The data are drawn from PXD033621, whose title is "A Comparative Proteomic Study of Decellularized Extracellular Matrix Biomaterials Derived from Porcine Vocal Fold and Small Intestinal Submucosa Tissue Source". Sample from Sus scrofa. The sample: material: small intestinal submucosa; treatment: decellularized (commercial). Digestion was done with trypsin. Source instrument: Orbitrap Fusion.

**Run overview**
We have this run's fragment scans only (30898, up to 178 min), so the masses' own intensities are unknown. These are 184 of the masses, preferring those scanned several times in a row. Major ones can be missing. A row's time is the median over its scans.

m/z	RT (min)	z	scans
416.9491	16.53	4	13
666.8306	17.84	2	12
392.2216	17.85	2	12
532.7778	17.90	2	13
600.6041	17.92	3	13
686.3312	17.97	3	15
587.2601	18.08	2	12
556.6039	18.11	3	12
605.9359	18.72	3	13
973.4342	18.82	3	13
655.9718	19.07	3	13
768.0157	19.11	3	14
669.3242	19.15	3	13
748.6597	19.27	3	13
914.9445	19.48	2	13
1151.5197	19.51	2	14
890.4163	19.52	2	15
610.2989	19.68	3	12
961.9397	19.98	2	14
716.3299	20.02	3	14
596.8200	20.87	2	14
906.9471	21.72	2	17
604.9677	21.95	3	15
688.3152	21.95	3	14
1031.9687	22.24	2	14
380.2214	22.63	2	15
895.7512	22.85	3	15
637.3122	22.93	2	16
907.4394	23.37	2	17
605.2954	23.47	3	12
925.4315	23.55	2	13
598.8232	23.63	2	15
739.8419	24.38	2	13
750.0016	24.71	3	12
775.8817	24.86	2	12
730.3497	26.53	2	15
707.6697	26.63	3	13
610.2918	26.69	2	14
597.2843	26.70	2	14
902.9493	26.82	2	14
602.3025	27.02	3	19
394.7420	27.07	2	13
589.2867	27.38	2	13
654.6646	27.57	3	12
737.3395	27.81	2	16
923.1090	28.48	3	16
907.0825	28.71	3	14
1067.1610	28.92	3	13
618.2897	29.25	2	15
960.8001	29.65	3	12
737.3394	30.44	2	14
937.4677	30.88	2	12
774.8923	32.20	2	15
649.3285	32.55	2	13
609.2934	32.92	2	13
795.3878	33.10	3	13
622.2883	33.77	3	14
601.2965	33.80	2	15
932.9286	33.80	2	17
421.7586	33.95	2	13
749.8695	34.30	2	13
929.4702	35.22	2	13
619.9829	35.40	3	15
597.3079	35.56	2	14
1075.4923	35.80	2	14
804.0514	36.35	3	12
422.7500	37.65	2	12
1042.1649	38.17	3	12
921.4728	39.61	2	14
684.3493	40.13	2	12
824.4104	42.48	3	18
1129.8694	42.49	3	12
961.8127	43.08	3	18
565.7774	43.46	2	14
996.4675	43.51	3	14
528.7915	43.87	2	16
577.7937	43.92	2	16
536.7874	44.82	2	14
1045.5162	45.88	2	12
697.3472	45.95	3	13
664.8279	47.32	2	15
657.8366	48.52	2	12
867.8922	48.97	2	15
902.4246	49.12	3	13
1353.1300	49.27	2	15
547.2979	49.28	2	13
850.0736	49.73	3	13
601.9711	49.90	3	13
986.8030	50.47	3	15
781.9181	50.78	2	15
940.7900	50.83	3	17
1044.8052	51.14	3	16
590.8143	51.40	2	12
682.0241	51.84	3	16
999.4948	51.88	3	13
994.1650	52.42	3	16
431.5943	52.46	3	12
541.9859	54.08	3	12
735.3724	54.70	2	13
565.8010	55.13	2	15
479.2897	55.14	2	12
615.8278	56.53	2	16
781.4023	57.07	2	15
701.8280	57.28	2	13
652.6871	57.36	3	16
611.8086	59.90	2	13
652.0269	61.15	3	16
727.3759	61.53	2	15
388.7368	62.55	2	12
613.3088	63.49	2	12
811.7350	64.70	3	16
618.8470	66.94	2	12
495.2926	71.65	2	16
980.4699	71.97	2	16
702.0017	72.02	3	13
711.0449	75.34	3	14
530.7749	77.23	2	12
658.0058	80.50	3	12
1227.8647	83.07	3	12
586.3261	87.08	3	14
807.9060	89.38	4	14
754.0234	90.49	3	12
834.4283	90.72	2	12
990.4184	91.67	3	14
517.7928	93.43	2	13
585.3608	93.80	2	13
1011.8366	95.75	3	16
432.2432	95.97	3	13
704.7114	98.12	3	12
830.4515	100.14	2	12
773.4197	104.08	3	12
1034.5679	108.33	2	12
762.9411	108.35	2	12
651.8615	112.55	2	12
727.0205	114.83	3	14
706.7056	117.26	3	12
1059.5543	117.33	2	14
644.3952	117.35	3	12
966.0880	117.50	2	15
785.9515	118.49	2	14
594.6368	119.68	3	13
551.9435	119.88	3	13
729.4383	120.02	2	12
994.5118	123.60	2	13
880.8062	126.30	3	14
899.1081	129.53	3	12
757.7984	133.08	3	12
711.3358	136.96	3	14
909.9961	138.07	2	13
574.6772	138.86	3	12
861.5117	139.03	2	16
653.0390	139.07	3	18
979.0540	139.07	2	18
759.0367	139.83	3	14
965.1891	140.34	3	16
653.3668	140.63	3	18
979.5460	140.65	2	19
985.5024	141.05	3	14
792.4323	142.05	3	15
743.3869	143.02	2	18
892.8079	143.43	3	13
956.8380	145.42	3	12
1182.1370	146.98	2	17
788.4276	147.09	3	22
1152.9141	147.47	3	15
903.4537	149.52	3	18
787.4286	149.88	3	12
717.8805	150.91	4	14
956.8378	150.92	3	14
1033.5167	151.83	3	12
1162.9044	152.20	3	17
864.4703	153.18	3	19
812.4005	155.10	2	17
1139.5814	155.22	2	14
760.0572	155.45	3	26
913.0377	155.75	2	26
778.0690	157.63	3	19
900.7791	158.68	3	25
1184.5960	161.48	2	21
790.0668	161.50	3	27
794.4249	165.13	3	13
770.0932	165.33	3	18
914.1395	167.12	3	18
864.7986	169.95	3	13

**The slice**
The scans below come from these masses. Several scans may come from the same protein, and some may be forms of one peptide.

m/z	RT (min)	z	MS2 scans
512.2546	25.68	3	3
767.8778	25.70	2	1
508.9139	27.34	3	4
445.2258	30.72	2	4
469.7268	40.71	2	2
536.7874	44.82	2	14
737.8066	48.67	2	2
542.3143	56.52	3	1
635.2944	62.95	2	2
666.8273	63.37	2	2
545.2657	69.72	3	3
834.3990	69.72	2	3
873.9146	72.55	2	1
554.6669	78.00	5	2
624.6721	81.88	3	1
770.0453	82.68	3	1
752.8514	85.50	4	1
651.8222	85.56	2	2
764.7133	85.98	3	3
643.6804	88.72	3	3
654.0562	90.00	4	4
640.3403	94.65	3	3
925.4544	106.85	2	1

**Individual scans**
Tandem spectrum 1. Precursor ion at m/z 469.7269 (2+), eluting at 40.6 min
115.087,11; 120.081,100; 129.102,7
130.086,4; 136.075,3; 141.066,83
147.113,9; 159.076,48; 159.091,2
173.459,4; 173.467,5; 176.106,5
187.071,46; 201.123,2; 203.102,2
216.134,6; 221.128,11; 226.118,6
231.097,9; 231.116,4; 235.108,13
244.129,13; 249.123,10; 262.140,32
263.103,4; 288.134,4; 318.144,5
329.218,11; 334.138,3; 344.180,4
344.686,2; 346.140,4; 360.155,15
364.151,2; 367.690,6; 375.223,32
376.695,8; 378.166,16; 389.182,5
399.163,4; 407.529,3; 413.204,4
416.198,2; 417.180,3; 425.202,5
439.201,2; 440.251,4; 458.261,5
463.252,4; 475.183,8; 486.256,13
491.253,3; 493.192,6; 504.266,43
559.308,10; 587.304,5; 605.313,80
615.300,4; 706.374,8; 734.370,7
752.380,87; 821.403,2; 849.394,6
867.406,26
First choice: ADFTEIS[Formyl]K
Confidence: highly likely
Source protein: Albumin (ALB, P08835)
What each peak is: 120.081 = imm(F); 129.102 = y1-H2O; 130.086 = y1-NH3; 147.113 = y1; 159.076 = a2; 187.071 = b2; 203.102 = int. TE-CO; 221.128 = int. FT-CO; 231.097 = int. TE; 235.108 = int. DF-CO; 244.129 = y2-H2O; 249.123 = int. FT; 262.140 = y2; 263.103 = int. DF; 334.138 = b3; 344.180 = int. TEI; 346.140 = int. DFT-H2O; 360.155 = int. FTE-H2O; 364.151 = int. DFT; 367.690 = y6-H2O 2+; 375.223 = y3; 376.695 = y6 2+; 378.166 = int. FTE; 417.180 = b4-H2O; 425.202 = y7-H2O 2+; 486.256 = y4-H2O; 493.192 = int. DFTE; 504.266 = y4; 587.304 = y5-H2O; 605.313 = y5; 734.370 = y6-H2O; 752.380 = y6; 849.394 = y7-H2O; 867.406 = y7

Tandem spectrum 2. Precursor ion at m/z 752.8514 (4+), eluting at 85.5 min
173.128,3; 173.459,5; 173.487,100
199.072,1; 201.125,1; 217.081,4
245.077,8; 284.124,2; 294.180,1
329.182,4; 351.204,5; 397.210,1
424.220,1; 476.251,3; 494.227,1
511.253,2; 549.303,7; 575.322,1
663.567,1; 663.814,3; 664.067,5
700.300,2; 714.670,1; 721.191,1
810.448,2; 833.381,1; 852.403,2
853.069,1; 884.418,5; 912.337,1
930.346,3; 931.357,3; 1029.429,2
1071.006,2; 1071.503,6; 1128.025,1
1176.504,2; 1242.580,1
First choice: DELPADLNPLEHDFVEDKEVC[Trioxidation]KNYK
Confidence: less likely
Source protein: Albumin (ALB, P08835), if the peptide is right
What each peak is: 217.081 = a2; 245.077 = b2; 424.220 = y3; 663.567 = y22 4+; 663.814 = b12-H2O 2+; 884.418 = y22 3+; 1071.006 = y17 2+; 1128.025 = y18 2+

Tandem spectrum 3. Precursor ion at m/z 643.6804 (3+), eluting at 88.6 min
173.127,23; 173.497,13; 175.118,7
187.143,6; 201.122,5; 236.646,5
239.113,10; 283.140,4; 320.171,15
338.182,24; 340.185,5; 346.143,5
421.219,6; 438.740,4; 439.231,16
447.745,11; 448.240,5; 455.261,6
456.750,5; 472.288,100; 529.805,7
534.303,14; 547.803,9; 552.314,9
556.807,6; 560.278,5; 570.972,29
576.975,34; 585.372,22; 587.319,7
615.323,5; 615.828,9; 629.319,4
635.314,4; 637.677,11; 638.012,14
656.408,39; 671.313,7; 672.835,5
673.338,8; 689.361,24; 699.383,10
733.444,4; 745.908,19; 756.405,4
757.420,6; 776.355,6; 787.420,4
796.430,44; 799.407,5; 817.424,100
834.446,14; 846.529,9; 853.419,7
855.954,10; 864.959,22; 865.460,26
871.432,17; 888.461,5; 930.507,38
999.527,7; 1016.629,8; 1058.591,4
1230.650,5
First choice: SIHTLFGDKLC[Carboxymethyl]AIPSLR
Confidence: almost certain
Source protein: Albumin (ALB, P08835)
What each peak is: 173.127 = a2; 175.118 = y1; 201.122 = b2; 236.646 = y4 2+; 239.113 = int. HT; 320.171 = b3-H2O; 338.182 = b3; 346.143 = int. LC[Carboxymethyl]A; 421.219 = b4-H2O; 439.231 = b4; 455.261 = y4-NH3; 456.750 = y8-H2O 2+; 472.288 = y4; 529.805 = y9 2+; 534.303 = b5-H2O; 547.803 = b10-H2O 2+; 552.314 = b5; 556.807 = b10 2+; 576.975 = y15 3+; 585.372 = y5; 587.319 = y10 2+; 615.828 = y11 2+; 637.677 = p-H2O 3+; 638.012 = p-H2O 3+ iso1; 656.408 = y6; 672.835 = b12 2+; 673.338 = b12 2+ iso1; 689.361 = y12 2+; 699.383 = b6; 745.908 = y13 2+; 756.405 = b7; 787.420 = y14-H2O 2+; 796.430 = y14 2+; 799.407 = y7-H2O; 817.424 = y7; 853.419 = b8-H2O; 855.954 = y15-H2O 2+; 864.959 = y15 2+; 865.460 = y15 2+ iso1; 871.432 = b8; 930.507 = y8; 999.527 = b9; 1230.650 = y11

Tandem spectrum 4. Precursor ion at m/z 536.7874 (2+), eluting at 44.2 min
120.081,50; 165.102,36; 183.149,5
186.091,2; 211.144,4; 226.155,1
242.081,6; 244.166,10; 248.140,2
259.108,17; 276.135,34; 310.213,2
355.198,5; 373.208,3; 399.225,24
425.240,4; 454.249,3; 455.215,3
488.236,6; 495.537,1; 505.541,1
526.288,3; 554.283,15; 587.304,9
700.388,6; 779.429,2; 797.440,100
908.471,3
First choice: FQPLVDEPK
Confidence: almost certain
Source protein: Albumin (ALB, P08835)
What each peak is: 120.081 = imm(F); 183.149 = int. PL-CO; 211.144 = int. PL; 226.155 = y2-H2O; 244.166 = y2; 248.140 = a2; 259.108 = b2-NH3; 276.135 = b2; 310.213 = int. PLV; 355.198 = y3-H2O; 373.208 = y3; 399.225 = y7 2+; 425.240 = int. PLVD; 454.249 = y8-H2O 2+; 488.236 = y4; 554.283 = int. PLVDE; 587.304 = y5; 700.388 = y6; 779.429 = y7-H2O; 797.440 = y7; 908.471 = y8-NH3

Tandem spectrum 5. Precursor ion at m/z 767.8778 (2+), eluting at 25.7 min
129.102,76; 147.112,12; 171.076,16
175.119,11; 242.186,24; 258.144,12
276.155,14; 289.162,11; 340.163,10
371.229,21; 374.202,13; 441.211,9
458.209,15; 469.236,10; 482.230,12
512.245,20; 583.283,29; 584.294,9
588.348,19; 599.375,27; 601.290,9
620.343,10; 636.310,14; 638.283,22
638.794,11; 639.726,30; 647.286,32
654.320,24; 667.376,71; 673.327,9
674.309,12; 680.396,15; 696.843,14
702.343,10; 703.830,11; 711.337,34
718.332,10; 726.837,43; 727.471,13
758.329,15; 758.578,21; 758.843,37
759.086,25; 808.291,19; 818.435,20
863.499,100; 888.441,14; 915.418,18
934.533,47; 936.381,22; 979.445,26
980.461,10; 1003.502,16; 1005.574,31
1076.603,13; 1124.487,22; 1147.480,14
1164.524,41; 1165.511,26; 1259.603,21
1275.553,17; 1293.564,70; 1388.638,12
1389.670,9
First choice: LKEC[Carboxymethyl]C[Carboxymethyl]DKPLLEK
Confidence: almost certain
Source protein: Albumin (ALB, P08835)
What each peak is: 129.102 = y1-H2O; 147.112 = y1; 242.186 = b2; 258.144 = y2-H2O; 276.155 = y2; 371.229 = b3; 599.375 = y5; 638.283 = y10-H2O 2+; 647.286 = y10 2+; 711.337 = y11 2+; 727.471 = y6; 808.291 = b6; 936.381 = b7; 1003.502 = y8; 1164.524 = y9; 1259.603 = b10; 1275.553 = y10-H2O; 1293.564 = y10; 1388.638 = b11
Probable co-eluting peptide: ATAGGTAAAPVPPASAPK [z=2] - 601.290 = b8; 667.376 = y7; 863.499 = y9; 934.533 = y10; 1005.574 = y11; 1076.603 = y12

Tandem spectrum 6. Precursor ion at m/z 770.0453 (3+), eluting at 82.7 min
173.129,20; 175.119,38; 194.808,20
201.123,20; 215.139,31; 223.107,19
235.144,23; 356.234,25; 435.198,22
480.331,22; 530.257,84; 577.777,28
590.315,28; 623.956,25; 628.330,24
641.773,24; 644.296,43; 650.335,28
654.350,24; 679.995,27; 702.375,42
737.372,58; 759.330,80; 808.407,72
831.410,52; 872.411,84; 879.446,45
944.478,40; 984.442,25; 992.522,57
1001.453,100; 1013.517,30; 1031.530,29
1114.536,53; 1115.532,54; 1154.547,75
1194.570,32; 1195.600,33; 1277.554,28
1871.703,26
First choice: GGRP[Oxidation]GFVSGLSYLELDNPDGNK
Confidence: less likely
Source protein: Complement component C7 (C7, Q9TUQ3), if the peptide is right
What each peak is: 173.129 = int. LS-CO; 201.123 = int. LS; 530.257 = y5; 644.296 = y6; 654.350 = b13 2+; 679.995 = y19 3+; 759.330 = y7; 831.410 = b9; 872.411 = y8; 944.478 = b10; 984.442 = y9-NH3; 1001.453 = y9; 1013.517 = b11-H2O; 1031.530 = b11; 1114.536 = y10; 1115.532 = y10 iso1; 1194.570 = b12

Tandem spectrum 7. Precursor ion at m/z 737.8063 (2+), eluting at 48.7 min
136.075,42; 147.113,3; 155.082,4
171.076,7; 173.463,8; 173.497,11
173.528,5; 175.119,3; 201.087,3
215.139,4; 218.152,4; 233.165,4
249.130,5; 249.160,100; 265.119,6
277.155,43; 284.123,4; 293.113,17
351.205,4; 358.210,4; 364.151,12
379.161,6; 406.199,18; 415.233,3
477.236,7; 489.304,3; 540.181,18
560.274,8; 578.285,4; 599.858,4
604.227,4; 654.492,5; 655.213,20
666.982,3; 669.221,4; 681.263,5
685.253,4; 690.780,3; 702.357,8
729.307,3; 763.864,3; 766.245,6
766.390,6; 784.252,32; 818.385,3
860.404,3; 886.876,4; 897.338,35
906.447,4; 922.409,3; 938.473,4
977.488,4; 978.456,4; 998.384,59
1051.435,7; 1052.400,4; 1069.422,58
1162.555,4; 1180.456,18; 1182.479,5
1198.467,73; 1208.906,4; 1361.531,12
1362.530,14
First choice: IYEATLEDC[Carboxymethyl]C[Carboxymethyl]AK
Confidence: about even
Other contenders: LYEATLEDC[Carboxymethyl]C[Carboxymethyl]AK - about even
Source protein: Albumin (ALB, P08835)
What each peak is (best match): 136.075 = imm(Y); 147.113 = y1; 201.087 = int. EA; 215.139 = int. TL; 218.152 = y2; 249.160 = a2; 265.119 = int. YE-CO; 277.155 = b2; 293.113 = int. YE; 364.151 = int. YEA; 379.161 = y3; 406.199 = b3; 477.236 = b4; 540.181 = y4; 560.274 = b5-H2O; 578.285 = b5; 655.213 = y5; 681.263 = y11 2+; 766.245 = y6-H2O; 784.252 = y6; 897.338 = y7; 998.384 = y8; 1052.400 = y9-NH3; 1069.422 = y9; 1180.456 = y10-H2O; 1198.467 = y10; 1361.531 = y11; 1362.530 = y11 iso1

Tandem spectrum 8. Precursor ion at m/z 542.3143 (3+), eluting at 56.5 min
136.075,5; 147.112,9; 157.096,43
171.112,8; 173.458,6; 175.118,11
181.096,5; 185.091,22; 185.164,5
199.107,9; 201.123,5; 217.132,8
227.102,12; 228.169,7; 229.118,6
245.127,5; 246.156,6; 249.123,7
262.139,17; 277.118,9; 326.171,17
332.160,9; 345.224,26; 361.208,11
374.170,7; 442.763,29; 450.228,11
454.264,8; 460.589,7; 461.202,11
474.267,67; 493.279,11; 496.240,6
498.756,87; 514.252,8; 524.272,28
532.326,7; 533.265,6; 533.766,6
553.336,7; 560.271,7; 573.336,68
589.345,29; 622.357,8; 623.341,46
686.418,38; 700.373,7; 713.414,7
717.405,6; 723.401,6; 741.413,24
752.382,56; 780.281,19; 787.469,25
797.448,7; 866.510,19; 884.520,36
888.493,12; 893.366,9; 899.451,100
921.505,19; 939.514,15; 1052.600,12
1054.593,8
First choice: KVPQ[Deamidated]VSTPTLVEVAR
Confidence: highly likely
Source protein: Albumin (ALB, P08835)
What each peak is: 171.112 = int. VA; 175.118 = y1; 181.096 = int. TP-H2O; 199.107 = int. TP; 201.123 = int. Q[Deamidated]V-CO; 227.102 = int. PQ[Deamidated]; 228.169 = b2; 229.118 = int. Q[Deamidated]V; 246.156 = y2; 326.171 = int. VPQ[Deamidated]; 345.224 = y3; 442.763 = y8 2+; 454.264 = b4; 474.267 = y4; 514.252 = int. PQ[Deamidated]VST; 553.336 = b5; 573.336 = y5; 622.357 = b6-H2O; 623.341 = b6-NH3; 686.418 = y6; 713.414 = a7; 717.405 = b14-NH3 2+; 723.401 = b7-H2O; 741.413 = b7; 787.469 = y7; 866.510 = y8-H2O; 884.520 = y8; 921.505 = b9-H2O; 939.514 = b9; 1052.600 = b10; 1054.593 = y10-H2O

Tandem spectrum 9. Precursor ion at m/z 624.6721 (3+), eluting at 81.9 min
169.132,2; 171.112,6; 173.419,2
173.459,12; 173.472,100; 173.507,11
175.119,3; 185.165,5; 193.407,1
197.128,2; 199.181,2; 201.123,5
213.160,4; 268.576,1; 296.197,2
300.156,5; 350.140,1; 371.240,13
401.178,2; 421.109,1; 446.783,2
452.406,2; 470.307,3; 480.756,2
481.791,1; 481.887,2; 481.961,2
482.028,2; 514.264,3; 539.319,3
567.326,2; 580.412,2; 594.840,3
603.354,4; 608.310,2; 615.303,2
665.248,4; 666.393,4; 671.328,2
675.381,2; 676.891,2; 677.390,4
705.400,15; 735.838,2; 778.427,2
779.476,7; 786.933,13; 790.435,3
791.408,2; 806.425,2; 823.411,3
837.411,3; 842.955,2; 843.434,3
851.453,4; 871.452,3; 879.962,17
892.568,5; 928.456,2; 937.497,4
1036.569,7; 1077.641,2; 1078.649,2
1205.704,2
First choice: LGEYGFQNALIVRYTK
Confidence: almost certain
Source protein: Albumin (ALB, P08835)
What each peak is: 171.112 = b2; 300.156 = b3; 446.783 = y7 2+; 539.319 = y9 2+; 567.326 = y4; 594.840 = y10-NH3 2+; 603.354 = y10 2+; 666.393 = y5; 676.891 = y11 2+; 705.400 = y12 2+; 778.427 = y13-NH3 2+; 779.476 = y6; 786.933 = y13 2+; 851.453 = y14 2+; 871.452 = y15-NH3 2+; 879.962 = y15 2+; 892.568 = y7; 1077.641 = y9; 1078.649 = y9 iso1; 1205.704 = y10

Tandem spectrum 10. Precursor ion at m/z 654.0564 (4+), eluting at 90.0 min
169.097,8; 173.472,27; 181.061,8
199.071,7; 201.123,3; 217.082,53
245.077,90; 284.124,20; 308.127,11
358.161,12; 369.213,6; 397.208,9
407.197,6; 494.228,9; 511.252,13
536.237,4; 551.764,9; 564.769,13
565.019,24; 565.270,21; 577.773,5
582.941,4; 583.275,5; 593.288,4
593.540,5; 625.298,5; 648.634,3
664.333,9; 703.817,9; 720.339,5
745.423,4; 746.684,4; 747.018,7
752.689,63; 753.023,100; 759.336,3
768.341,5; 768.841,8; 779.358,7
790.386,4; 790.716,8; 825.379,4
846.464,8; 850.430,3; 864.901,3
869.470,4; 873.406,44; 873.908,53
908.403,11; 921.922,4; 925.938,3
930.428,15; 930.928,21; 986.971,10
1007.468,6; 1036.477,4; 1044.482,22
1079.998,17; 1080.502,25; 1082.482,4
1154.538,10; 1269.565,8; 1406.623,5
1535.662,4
First choice: DELPADLNPLEHDFVEDKEVC[Carboxymethyl]K
Confidence: almost certain
Source protein: Albumin (ALB, P08835)
What each peak is: 169.097 = int. PA; 217.082 = a2; 245.077 = b2; 284.124 = int. PAD; 308.127 = y2; 358.161 = b3; 397.208 = int. LPAD; 407.197 = y3; 511.252 = int. PADLN; 536.237 = y4; 564.769 = y19 4+; 565.019 = y19 4+ iso1; 565.270 = y19 4+ iso2; 577.773 = y9 2+; 625.298 = y21 4+; 664.333 = y5; 703.817 = y11 2+; 720.339 = y18 3+; 752.689 = y19 3+; 753.023 = y19 3+ iso1; 759.336 = y12-H2O 2+; 768.341 = y12 2+; 768.841 = y12 2+ iso1; 779.358 = y6; 790.386 = y20 3+; 790.716 = y20 3+ iso1; 864.901 = y14-NH3 2+; 873.406 = y14 2+; 873.908 = y14 2+ iso1; 908.403 = y7; 921.922 = y15-NH3 2+; 930.428 = y15 2+; 930.928 = y15 2+ iso1; 986.971 = y16 2+; 1007.468 = y8; 1044.482 = y17 2+; 1079.998 = y18 2+; 1080.502 = y18 2+ iso1; 1154.538 = y9; 1269.565 = y10; 1406.623 = y11; 1535.662 = y12

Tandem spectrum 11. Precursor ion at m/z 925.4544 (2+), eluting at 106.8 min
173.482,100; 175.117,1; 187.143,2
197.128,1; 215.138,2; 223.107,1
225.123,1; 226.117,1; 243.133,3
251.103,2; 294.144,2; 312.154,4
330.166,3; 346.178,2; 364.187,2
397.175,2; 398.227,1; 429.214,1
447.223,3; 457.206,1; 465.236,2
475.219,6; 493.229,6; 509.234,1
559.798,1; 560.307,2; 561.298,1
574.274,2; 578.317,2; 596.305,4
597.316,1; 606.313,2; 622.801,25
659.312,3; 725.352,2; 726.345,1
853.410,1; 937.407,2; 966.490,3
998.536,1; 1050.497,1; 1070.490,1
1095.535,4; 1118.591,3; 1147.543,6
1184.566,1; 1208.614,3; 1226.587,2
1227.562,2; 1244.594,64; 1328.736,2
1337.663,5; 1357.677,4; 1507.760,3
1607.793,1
First choice: ELSYLPPLYDYSAYR
Confidence: almost certain
Source protein: Complement component C7 (C7, Q9TUQ3)
What each peak is: 175.117 = y1; 215.138 = a2; 223.107 = int. SY-CO; 225.123 = b2-H2O; 243.133 = b2; 251.103 = int. SY; 312.154 = b3-H2O; 330.166 = b3; 346.178 = int. LSY-H2O; 364.187 = int. LSY; 465.236 = a4; 475.219 = b4-H2O; 493.229 = b4; 574.274 = y9 2+; 578.317 = a5; 606.313 = b5; 622.801 = y10 2+; 659.312 = y5; 937.407 = y7; 1050.497 = y8; 1147.543 = y9; 1226.587 = y10-H2O; 1227.562 = y10-NH3; 1244.594 = y10; 1357.677 = y11

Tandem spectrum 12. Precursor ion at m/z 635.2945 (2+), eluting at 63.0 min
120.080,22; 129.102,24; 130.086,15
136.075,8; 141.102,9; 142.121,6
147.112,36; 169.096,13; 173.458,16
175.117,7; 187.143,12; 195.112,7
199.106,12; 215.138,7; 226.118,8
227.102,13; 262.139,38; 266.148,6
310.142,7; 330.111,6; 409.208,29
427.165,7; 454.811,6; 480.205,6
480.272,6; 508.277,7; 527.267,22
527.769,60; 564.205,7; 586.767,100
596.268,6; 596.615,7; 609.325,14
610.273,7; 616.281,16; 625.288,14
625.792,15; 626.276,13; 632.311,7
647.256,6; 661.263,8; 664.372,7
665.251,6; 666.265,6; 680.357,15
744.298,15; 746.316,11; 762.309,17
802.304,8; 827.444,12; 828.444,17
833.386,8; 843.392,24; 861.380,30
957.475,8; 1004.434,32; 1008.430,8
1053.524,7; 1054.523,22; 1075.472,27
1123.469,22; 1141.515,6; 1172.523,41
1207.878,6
First choice: PPAC[Carboxymethyl]YATVFDK
Confidence: almost certain
Source protein: Albumin (ALB, P08835)
What each peak is: 120.080 = imm(F); 129.102 = y1-H2O; 130.086 = y1-NH3; 136.075 = imm(Y); 141.102 = int. PA-CO; 147.112 = y1; 169.096 = int. PA; 195.112 = b2; 262.139 = y2; 266.148 = b3; 330.111 = int. PAC[Carboxymethyl]; 409.208 = y3; 427.165 = b4; 508.277 = y4; 586.767 = y10 2+; 609.325 = y5; 661.263 = b6; 680.357 = y6; 744.298 = b7-H2O; 762.309 = b7; 833.386 = a8; 861.380 = b8; 1004.434 = y8; 1008.430 = b9; 1075.472 = y9; 1123.469 = b10; 1172.523 = y10

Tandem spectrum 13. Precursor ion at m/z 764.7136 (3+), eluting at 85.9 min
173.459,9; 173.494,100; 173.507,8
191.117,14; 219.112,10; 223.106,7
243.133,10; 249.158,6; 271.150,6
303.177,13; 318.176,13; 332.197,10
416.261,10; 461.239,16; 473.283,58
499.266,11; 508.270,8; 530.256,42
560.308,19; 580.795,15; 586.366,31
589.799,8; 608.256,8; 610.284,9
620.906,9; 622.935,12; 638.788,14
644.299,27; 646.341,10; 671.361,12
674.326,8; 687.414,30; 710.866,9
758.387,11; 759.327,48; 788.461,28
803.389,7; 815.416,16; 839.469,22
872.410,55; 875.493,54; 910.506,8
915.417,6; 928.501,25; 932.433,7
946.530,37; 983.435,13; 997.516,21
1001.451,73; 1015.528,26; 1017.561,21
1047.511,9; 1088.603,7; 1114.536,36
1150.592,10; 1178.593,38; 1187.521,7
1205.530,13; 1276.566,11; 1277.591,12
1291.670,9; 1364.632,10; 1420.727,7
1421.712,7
First choice: GGRPGFVSGLSYLELDNPDGNK
Confidence: almost certain
Source protein: Complement component C7 (C7, Q9TUQ3)
What each peak is: 243.133 = int. LE; 271.150 = b3; 318.176 = y3; 499.266 = b11-H2O 2+; 508.270 = b11 2+; 530.256 = y5; 580.795 = b12-H2O 2+; 589.799 = b12 2+; 644.299 = y6; 646.341 = b13 2+; 671.361 = b7; 710.866 = b14 2+; 758.387 = b8; 759.327 = y7; 815.416 = b9; 872.410 = y8; 928.501 = b10; 983.435 = y9-H2O; 997.516 = b11-H2O; 1001.451 = y9; 1015.528 = b11; 1114.536 = y10; 1150.592 = a12; 1178.593 = b12; 1277.591 = y11; 1291.670 = b13; 1364.632 = y12; 1420.727 = b14
Probable co-eluting peptide: AFLEVNEEGSEAAASTTIGIAGR [z=3] - 219.112 = b2; 303.177 = y3; 332.197 = b3; 416.261 = y4; 461.239 = b4; 473.283 = y5; 560.308 = b5; 586.366 = y6; 687.414 = y7; 788.461 = y8; 803.389 = b7; 875.493 = y9; 932.433 = b8; 946.530 = y10; 1017.561 = y11; 1088.603 = y12; 1205.530 = b11; 1276.566 = b12

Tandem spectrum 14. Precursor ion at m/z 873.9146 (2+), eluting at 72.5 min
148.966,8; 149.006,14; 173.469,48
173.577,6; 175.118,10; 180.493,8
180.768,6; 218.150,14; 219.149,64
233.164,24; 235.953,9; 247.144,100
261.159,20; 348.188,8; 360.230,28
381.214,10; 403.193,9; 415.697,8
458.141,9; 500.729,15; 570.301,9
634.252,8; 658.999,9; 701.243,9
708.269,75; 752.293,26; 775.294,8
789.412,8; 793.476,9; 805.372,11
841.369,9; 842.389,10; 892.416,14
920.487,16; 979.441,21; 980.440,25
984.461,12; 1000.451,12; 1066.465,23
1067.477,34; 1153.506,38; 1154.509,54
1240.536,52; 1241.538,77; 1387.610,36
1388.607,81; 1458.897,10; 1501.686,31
First choice: VFIFSSSSSSSSYYAK
Confidence: almost certain
Source protein: Complement component C7 (C7, Q9TUQ3)
What each peak is: 218.150 = y2; 219.149 = a2; 247.144 = b2; 360.230 = b3; 381.214 = y3; 805.372 = y7; 892.416 = y8; 979.441 = y9; 980.440 = y9 iso1; 1066.465 = y10; 1153.506 = y11; 1154.509 = y11 iso1; 1240.536 = y12; 1241.538 = y12 iso1; 1387.610 = y13

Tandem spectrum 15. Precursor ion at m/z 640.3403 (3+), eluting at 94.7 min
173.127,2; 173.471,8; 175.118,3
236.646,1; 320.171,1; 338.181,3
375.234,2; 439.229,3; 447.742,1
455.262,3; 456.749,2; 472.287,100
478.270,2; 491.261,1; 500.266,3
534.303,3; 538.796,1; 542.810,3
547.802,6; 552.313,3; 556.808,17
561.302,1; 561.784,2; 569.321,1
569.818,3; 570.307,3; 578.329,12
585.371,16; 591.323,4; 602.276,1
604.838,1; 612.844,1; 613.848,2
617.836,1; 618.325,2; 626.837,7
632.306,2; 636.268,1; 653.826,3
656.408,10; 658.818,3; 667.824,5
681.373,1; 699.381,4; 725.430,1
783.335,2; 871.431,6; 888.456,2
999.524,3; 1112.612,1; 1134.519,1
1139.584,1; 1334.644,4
Compared with scan 3, this peptide measures about 10.02 Da lighter. The peaks in common include scan 3's b8, b9, b10 2+, y1, y4, y4 2+, y5 and y6. Shifted by that mass, divided by the ion's charge: scan 3's b12 2+ to 667.824.
First choice: SIHTLFGDKLC[Trioxidation]AIPSLR
Confidence: highly likely
Source protein: Albumin (ALB, P08835)
What each peak is: 173.127 = a2; 175.118 = y1; 236.646 = y4 2+; 320.171 = b3-H2O; 338.181 = b3; 375.234 = y3; 439.229 = b4; 455.262 = y4-NH3; 472.287 = y4; 491.261 = b9-H2O 2+; 500.266 = b9 2+; 534.303 = b5-H2O; 547.802 = b10-H2O 2+; 552.313 = b5; 556.808 = b10 2+; 585.371 = y5; 632.306 = b11 2+; 656.408 = y6; 658.818 = b12-H2O 2+; 667.824 = b12 2+; 681.373 = b6-H2O; 699.381 = b6; 871.431 = b8; 999.524 = b9; 1112.612 = b10; 1334.644 = b12

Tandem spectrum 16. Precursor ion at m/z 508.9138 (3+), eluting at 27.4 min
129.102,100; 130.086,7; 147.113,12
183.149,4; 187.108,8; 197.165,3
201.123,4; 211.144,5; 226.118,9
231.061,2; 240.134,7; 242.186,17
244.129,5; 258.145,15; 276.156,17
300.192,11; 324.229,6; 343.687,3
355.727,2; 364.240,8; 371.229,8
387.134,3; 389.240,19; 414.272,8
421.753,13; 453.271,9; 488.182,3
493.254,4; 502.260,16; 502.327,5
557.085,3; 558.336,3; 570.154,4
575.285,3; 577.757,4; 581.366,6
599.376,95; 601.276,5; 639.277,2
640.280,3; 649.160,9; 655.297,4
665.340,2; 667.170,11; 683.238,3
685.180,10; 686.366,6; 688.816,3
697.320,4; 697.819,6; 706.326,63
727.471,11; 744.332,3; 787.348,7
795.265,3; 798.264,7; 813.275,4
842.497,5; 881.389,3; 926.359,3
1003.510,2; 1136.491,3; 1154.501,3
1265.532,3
Against scan 5, the neutral mass is about 10.02 Da lighter. Recurring here: that scan's b2, b3, y1, y2, y5, y6 and y8. Shifted by that mass, divided by the ion's charge: that scan's b6 to 798.264, b7 to 926.359, y9 to 1154.501, y11 2+ to 706.326.
First choice: LKEC[Trioxidation]C[Carboxymethyl]DKPLLEK
Confidence: highly likely
Source protein: Albumin (ALB, P08835)
What each peak is: 129.102 = y1-H2O; 130.086 = y1-NH3; 147.113 = y1; 183.149 = int. PL-CO; 211.144 = int. PL; 242.186 = b2; 244.129 = int. DK; 258.145 = y2-H2O; 276.156 = y2; 300.192 = y5 2+; 324.229 = int. PLL; 355.727 = y6-NH3 2+; 364.240 = y6 2+; 371.229 = b3; 389.240 = y3; 421.753 = y7 2+; 453.271 = int. PLLE; 493.254 = y8-H2O 2+; 502.260 = y8 2+; 502.327 = y4; 557.085 = int. EC[Trioxidation]C[Carboxymethyl]D; 570.154 = int. KEC[Trioxidation]C[Carboxymethyl]; 577.757 = y9 2+; 581.366 = y5-H2O; 599.376 = y5; 683.238 = b5; 697.320 = y11-H2O 2+; 697.819 = y11-NH3 2+; 706.326 = y11 2+; 727.471 = y6; 798.264 = b6; 842.497 = y7; 926.359 = b7; 1003.510 = y8; 1136.491 = b9; 1154.501 = y9; 1265.532 = y10-H2O

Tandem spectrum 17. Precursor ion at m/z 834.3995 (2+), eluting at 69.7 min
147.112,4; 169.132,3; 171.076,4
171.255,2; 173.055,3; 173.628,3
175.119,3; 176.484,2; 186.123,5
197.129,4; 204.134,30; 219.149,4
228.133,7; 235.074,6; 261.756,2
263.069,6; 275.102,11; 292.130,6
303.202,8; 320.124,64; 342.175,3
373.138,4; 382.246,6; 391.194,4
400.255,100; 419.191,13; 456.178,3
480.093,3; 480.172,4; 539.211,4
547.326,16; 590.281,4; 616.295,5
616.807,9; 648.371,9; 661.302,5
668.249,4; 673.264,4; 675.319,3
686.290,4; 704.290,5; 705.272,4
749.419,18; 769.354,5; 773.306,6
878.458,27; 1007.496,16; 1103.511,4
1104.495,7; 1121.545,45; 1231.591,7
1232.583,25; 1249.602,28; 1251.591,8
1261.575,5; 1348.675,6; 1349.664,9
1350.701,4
First choice: DGFVQNEETTFPVGK
Confidence: almost certain
Source protein: Complement component C7 (C7, Q9TUQ3)
What each peak is: 147.112 = y1; 169.132 = int. PV-CO; 173.055 = b2; 186.123 = y2-H2O; 197.129 = int. PV; 204.134 = y2; 228.133 = int. VQ; 292.130 = a3; 303.202 = y3; 320.124 = b3; 342.175 = int. VQN; 382.246 = y4-H2O; 391.194 = a4; 400.255 = y4; 419.191 = b4; 547.326 = y5; 616.295 = y11-H2O 2+; 648.371 = y6; 749.419 = y7; 773.306 = b7-NH3; 878.458 = y8; 1007.496 = y9; 1121.545 = y10; 1231.591 = y11-H2O; 1232.583 = y11-NH3; 1249.602 = y11; 1348.675 = y12

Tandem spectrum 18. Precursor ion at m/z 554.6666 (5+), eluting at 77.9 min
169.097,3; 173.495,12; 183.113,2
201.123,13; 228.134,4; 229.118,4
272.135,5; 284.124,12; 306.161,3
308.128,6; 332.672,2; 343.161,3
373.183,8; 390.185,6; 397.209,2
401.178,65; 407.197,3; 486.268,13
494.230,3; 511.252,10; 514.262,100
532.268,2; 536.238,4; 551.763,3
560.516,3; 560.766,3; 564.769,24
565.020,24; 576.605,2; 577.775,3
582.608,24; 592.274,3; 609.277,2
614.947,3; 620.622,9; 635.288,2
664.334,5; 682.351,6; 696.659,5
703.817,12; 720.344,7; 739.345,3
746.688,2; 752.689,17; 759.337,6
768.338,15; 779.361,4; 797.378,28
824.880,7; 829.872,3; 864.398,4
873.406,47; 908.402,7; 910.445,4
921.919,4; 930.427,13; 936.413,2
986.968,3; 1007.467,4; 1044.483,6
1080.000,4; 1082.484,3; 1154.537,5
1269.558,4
Against scan 10, the neutral mass is about 156.10 Da heavier. The peaks in common include that scan's y12 2+, y14 2+, y15 2+, y16 2+, y17 2+, y18 2+, y18 3+ and y19 3+. Moved by the same mass: that scan's b2 to 401.178 (b3 here), b3 to 514.262 (b4 here).
First choice: RDELPADLNPLEHDFVEDKEVC[Carboxymethyl]K
Confidence: almost certain
Source protein: Albumin (ALB, P08835)
What each peak is: 169.097 = int. PA; 201.123 = int. DL-CO; 228.134 = int. LN; 229.118 = int. DL; 272.135 = b2; 284.124 = int. PAD; 306.161 = b5 2+; 308.128 = y2; 332.672 = y5 2+; 343.161 = int. DLN; 373.183 = a3; 390.185 = y6 2+; 397.209 = int. LPAD; 401.178 = b3; 407.197 = y3; 486.268 = a4; 511.252 = int. PADLN; 514.262 = b4; 536.238 = y4; 577.775 = y9 2+; 582.608 = y14 3+; 592.274 = int. PLEHD; 620.622 = y15 3+; 635.288 = y10 2+; 664.334 = y5; 682.351 = b6; 696.659 = y17 3+; 703.817 = y11 2+; 720.344 = y18 3+; 739.345 = int. PLEHDF; 752.689 = y19 3+; 759.337 = y12-H2O 2+; 768.338 = y12 2+; 779.361 = y6; 797.378 = b7; 824.880 = y13 2+; 864.398 = y14-H2O 2+; 873.406 = y14 2+; 908.402 = y7; 921.919 = y15-NH3 2+; 930.427 = y15 2+; 986.968 = y16 2+; 1007.467 = y8; 1044.483 = y17 2+; 1080.000 = y18 2+; 1154.537 = y9; 1269.558 = y10

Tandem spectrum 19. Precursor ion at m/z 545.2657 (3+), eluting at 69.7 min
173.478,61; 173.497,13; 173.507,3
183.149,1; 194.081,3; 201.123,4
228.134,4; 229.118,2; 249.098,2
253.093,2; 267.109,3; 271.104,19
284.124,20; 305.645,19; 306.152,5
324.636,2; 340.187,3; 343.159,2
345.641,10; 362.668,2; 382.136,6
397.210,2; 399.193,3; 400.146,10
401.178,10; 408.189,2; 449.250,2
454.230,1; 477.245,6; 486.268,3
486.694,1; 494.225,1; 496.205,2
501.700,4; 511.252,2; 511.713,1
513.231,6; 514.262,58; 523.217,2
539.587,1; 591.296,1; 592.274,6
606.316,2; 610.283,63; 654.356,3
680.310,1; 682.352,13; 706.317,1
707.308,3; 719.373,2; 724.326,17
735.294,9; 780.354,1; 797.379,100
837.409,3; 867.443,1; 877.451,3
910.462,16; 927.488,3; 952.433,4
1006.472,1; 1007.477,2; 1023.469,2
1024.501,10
Relative to scan 18, the neutral mass is about 1135.52 Da lighter. The peaks in common include scan 18's b3, b4, b6 and b7. Shifted by that mass, divided by the ion's charge: that scan's y14 2+ to 305.645 (y5 2+ here), y15 2+ to 362.668 (y6 2+ here).
First choice: RDELPADLNPLEHD
Confidence: almost certain
Source protein: Albumin (ALB, P08835)
What each peak is: 201.123 = int. DL-CO; 228.134 = int. LN; 229.118 = int. DL; 249.098 = int. EH-H2O; 253.093 = y2-H2O; 267.109 = int. EH; 271.104 = y2; 284.124 = int. PAD; 305.645 = y5 2+; 340.187 = int. ELP; 343.159 = int. DLN; 362.668 = y6 2+; 382.136 = y3-H2O; 397.210 = int. LPAD; 399.193 = b7 2+; 400.146 = y3; 401.178 = b3; 454.230 = int. NPLE; 477.245 = int. PLEH; 486.268 = a4; 511.252 = int. PADLN; 513.231 = y4; 514.262 = b4; 539.587 = p-NH3 3+; 592.274 = y5-H2O; 610.283 = y5; 654.356 = a6; 682.352 = b6; 706.317 = y6-H2O; 724.326 = y6; 780.354 = b7-NH3; 797.379 = b7; 837.409 = y7; 910.462 = b8; 952.433 = y8; 1007.477 = b9-NH3; 1023.469 = y9; 1024.501 = b9

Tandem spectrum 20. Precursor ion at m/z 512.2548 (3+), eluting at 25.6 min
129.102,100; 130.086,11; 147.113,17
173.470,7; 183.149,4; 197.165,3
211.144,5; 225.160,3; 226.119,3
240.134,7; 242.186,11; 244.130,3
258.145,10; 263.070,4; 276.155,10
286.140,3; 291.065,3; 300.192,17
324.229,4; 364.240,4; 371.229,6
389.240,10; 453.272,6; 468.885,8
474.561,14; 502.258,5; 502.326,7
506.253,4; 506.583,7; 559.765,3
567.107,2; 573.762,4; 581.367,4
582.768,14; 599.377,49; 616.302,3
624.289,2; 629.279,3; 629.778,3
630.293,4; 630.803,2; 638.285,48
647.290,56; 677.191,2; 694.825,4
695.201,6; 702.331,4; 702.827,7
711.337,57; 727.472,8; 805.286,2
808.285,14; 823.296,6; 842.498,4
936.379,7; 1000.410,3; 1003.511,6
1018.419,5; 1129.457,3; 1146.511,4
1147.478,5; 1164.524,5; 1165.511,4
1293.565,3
Same neutral mass as scan 5, at another charge and at about the same time. Recurring here: that scan's y2, y5, y6, y8, y9, y10, y10 2+ and y11 2+.
First choice: LKEC[Carboxymethyl]C[Carboxymethyl]DKPLLEK
Confidence: almost certain
Source protein: Albumin (ALB, P08835)
What each peak is: 129.102 = y1-H2O; 130.086 = y1-NH3; 147.113 = y1; 183.149 = int. PL-CO; 211.144 = int. PL; 225.160 = b2-NH3; 242.186 = b2; 244.130 = int. DK; 258.145 = y2-H2O; 263.070 = int. EC[Carboxymethyl]-CO; 276.155 = y2; 291.065 = int. EC[Carboxymethyl]; 300.192 = y5 2+; 324.229 = int. PLL; 364.240 = y6 2+; 371.229 = b3; 389.240 = y3; 453.272 = int. PLLE; 474.561 = y11 3+; 502.258 = y8 2+; 502.326 = y4; 506.253 = p-H2O 3+; 506.583 = p-NH3 3+; 567.107 = int. EC[Carboxymethyl]C[Carboxymethyl]D; 573.762 = b9 2+; 581.367 = y5-H2O; 582.768 = y9 2+; 599.377 = y5; 638.285 = y10-H2O 2+; 647.290 = y10 2+; 694.825 = b11 2+; 702.331 = y11-H2O 2+; 702.827 = y11-NH3 2+; 711.337 = y11 2+; 727.472 = y6; 808.285 = b6; 842.498 = y7; 936.379 = b7; 1003.511 = y8; 1146.511 = b9; 1164.524 = y9; 1293.565 = y10

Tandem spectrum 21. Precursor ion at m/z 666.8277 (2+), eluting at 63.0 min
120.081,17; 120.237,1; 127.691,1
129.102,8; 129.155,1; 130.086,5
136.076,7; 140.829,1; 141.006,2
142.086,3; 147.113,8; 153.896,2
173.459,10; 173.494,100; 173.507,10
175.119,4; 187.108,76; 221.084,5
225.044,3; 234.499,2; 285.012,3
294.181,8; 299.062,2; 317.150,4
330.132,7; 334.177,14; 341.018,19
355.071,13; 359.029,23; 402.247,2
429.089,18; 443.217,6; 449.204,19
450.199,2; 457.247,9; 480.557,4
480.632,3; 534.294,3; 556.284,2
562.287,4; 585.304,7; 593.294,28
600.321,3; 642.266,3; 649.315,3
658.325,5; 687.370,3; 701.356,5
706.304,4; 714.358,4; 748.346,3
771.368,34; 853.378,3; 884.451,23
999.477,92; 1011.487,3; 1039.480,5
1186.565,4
First choice: FK[Carboxymethyl]DLGEQYFK
Confidence: more likely than not
Source protein: Albumin (ALB, P08835), if the peptide is right
What each peak is: 120.081 = imm(F); 129.102 = y1-H2O; 130.086 = y1-NH3; 136.076 = imm(Y); 147.113 = y1; 294.181 = y2; 317.150 = b2-NH3; 334.177 = b2; 449.204 = b3; 457.247 = y3; 534.294 = a4; 562.287 = b4; 585.304 = y4; 593.294 = y9 2+; 748.346 = b6; 771.368 = y6; 884.451 = y7; 999.477 = y8; 1039.480 = b8

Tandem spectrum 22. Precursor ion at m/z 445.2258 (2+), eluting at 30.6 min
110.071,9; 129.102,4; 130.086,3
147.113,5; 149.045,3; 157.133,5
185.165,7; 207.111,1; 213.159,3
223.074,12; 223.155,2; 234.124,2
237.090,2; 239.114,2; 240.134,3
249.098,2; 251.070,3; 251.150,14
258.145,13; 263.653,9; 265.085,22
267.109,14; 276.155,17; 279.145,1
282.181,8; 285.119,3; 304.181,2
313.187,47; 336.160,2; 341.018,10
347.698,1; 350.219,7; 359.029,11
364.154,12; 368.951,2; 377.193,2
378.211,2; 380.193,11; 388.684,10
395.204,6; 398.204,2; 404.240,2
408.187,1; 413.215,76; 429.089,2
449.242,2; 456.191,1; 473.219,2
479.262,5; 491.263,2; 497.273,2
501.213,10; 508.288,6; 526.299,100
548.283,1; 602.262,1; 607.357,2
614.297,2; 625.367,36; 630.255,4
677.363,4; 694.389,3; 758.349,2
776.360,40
First choice: LC[Trioxidation]VLHEK
Confidence: highly likely
Source protein: Albumin (ALB, P08835)
What each peak is: 110.071 = imm(H); 129.102 = y1-H2O; 130.086 = y1-NH3; 147.113 = y1; 185.165 = int. VL-CO; 213.159 = int. VL; 223.074 = int. C[Trioxidation]V-CO; 223.155 = int. LH-CO; 237.090 = a2; 239.114 = int. HE-CO; 249.098 = int. HE-H2O; 251.070 = int. C[Trioxidation]V; 251.150 = int. LH; 258.145 = y2-H2O; 263.653 = y4 2+; 265.085 = b2; 267.109 = int. HE; 276.155 = y2; 304.181 = y5-H2O 2+; 313.187 = y5 2+; 336.160 = a3; 350.219 = int. VLH; 364.154 = b3; 380.193 = int. LHE; 388.684 = y6 2+; 395.204 = y3-H2O; 413.215 = y3; 479.262 = int. VLHE; 501.213 = int. C[Trioxidation]VLH; 508.288 = y4-H2O; 526.299 = y4; 607.357 = y5-H2O; 614.297 = b5; 625.367 = y5; 758.349 = y6-H2O; 776.360 = y6

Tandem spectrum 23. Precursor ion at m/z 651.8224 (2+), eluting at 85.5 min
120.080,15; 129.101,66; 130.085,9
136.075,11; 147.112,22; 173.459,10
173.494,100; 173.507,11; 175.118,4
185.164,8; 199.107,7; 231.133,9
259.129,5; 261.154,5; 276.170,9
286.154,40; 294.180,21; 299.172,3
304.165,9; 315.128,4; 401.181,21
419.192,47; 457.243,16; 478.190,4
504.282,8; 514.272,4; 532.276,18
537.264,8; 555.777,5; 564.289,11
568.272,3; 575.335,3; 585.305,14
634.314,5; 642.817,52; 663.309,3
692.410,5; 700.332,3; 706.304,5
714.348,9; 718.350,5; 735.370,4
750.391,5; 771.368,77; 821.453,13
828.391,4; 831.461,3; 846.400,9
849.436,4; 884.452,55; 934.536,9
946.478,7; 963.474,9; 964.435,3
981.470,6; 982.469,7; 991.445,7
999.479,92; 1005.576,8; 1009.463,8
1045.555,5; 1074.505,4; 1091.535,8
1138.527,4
First choice: [Formyl]-FKDLGEQYFK
Confidence: highly likely
Source protein: Albumin (ALB, P08835)
What each peak is: 120.080 = imm(F); 129.101 = y1-H2O; 130.085 = y1-NH3; 136.075 = imm(Y); 147.112 = y1; 276.170 = a2; 286.154 = b2-H2O; 294.180 = y2; 304.165 = b2; 315.128 = int. GEQ; 401.181 = b3-H2O; 419.192 = b3; 457.243 = y3; 478.190 = int. GEQY; 504.282 = a4; 514.272 = b4-H2O; 532.276 = b4; 555.777 = y9-NH3 2+; 564.289 = y9 2+; 568.272 = y4-NH3; 585.305 = y4; 642.817 = p-H2O 2+; 700.332 = b6-H2O; 714.348 = y5; 718.350 = b6; 771.368 = y6; 828.391 = b7-H2O; 846.400 = b7; 884.452 = y7; 981.470 = y8-H2O; 982.469 = y8-H2O iso1; 991.445 = b8-H2O; 999.479 = y8; 1009.463 = b8; 1138.527 = b9-H2O

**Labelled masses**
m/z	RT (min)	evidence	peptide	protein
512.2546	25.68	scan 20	LKEC[Carboxymethyl]C[Carboxymethyl]DKPLLEK	ALB
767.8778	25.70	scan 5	LKEC[Carboxymethyl]C[Carboxymethyl]DKPLLEK	ALB
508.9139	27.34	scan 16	LKEC[Trioxidation]C[Carboxymethyl]DKPLLEK	ALB
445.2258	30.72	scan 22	LC[Trioxidation]VLHEK	ALB
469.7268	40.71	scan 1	ADFTEIS[Formyl]K	ALB
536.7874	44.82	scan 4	FQPLVDEPK	ALB
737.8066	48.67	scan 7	IYEATLEDC[Carboxymethyl]C[Carboxymethyl]AK (I or L uncertain)	ALB
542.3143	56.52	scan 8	KVPQ[Deamidated]VSTPTLVEVAR	ALB
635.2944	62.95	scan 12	PPAC[Carboxymethyl]YATVFDK	ALB
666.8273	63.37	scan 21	FK[Carboxymethyl]DLGEQYFK (uncertain)	ALB, if the peptide is right
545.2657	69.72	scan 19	RDELPADLNPLEHD	ALB
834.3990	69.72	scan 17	DGFVQNEETTFPVGK	C7
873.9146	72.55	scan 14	VFIFSSSSSSSSYYAK	C7
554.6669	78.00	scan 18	RDELPADLNPLEHDFVEDKEVC[Carboxymethyl]K	ALB
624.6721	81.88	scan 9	LGEYGFQNALIVRYTK	ALB
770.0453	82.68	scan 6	GGRP[Oxidation]GFVSGLSYLELDNPDGNK (only a guess)	C7, if the peptide is right
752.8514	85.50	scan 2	DELPADLNPLEHDFVEDKEVC[Trioxidation]KNYK (only a guess)	ALB, if the peptide is right
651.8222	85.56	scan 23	[Formyl]-FKDLGEQYFK	ALB
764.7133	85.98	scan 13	GGRPGFVSGLSYLELDNPDGNK	C7
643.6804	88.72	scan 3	SIHTLFGDKLC[Carboxymethyl]AIPSLR	ALB
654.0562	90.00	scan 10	DELPADLNPLEHDFVEDKEVC[Carboxymethyl]K	ALB
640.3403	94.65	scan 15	SIHTLFGDKLC[Trioxidation]AIPSLR	ALB
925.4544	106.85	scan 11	ELSYLPPLYDYSAYR	C7

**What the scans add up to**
- Scans 1, 3, 4, 5, 7, 8, 9, 10, 12, 15, 16, 18, 19, 20, 22 and 23: 13 peptides of Albumin (ALB, P08835). These scans cover residues 35-44, 89-105, 249-256, 298-309, 318-340, 375-386, 389-408, 421-451 and 483-489 of its 607 residues. Scans 2 and 21 may belong here too.
- Scans 11, 13, 14 and 17: 4 peptides of Complement component C7 (C7, Q9TUQ3). These scans cover residues 223-238, 279-293, 379-400 and 579-593 of its 843 residues. Scan 6 may belong here too.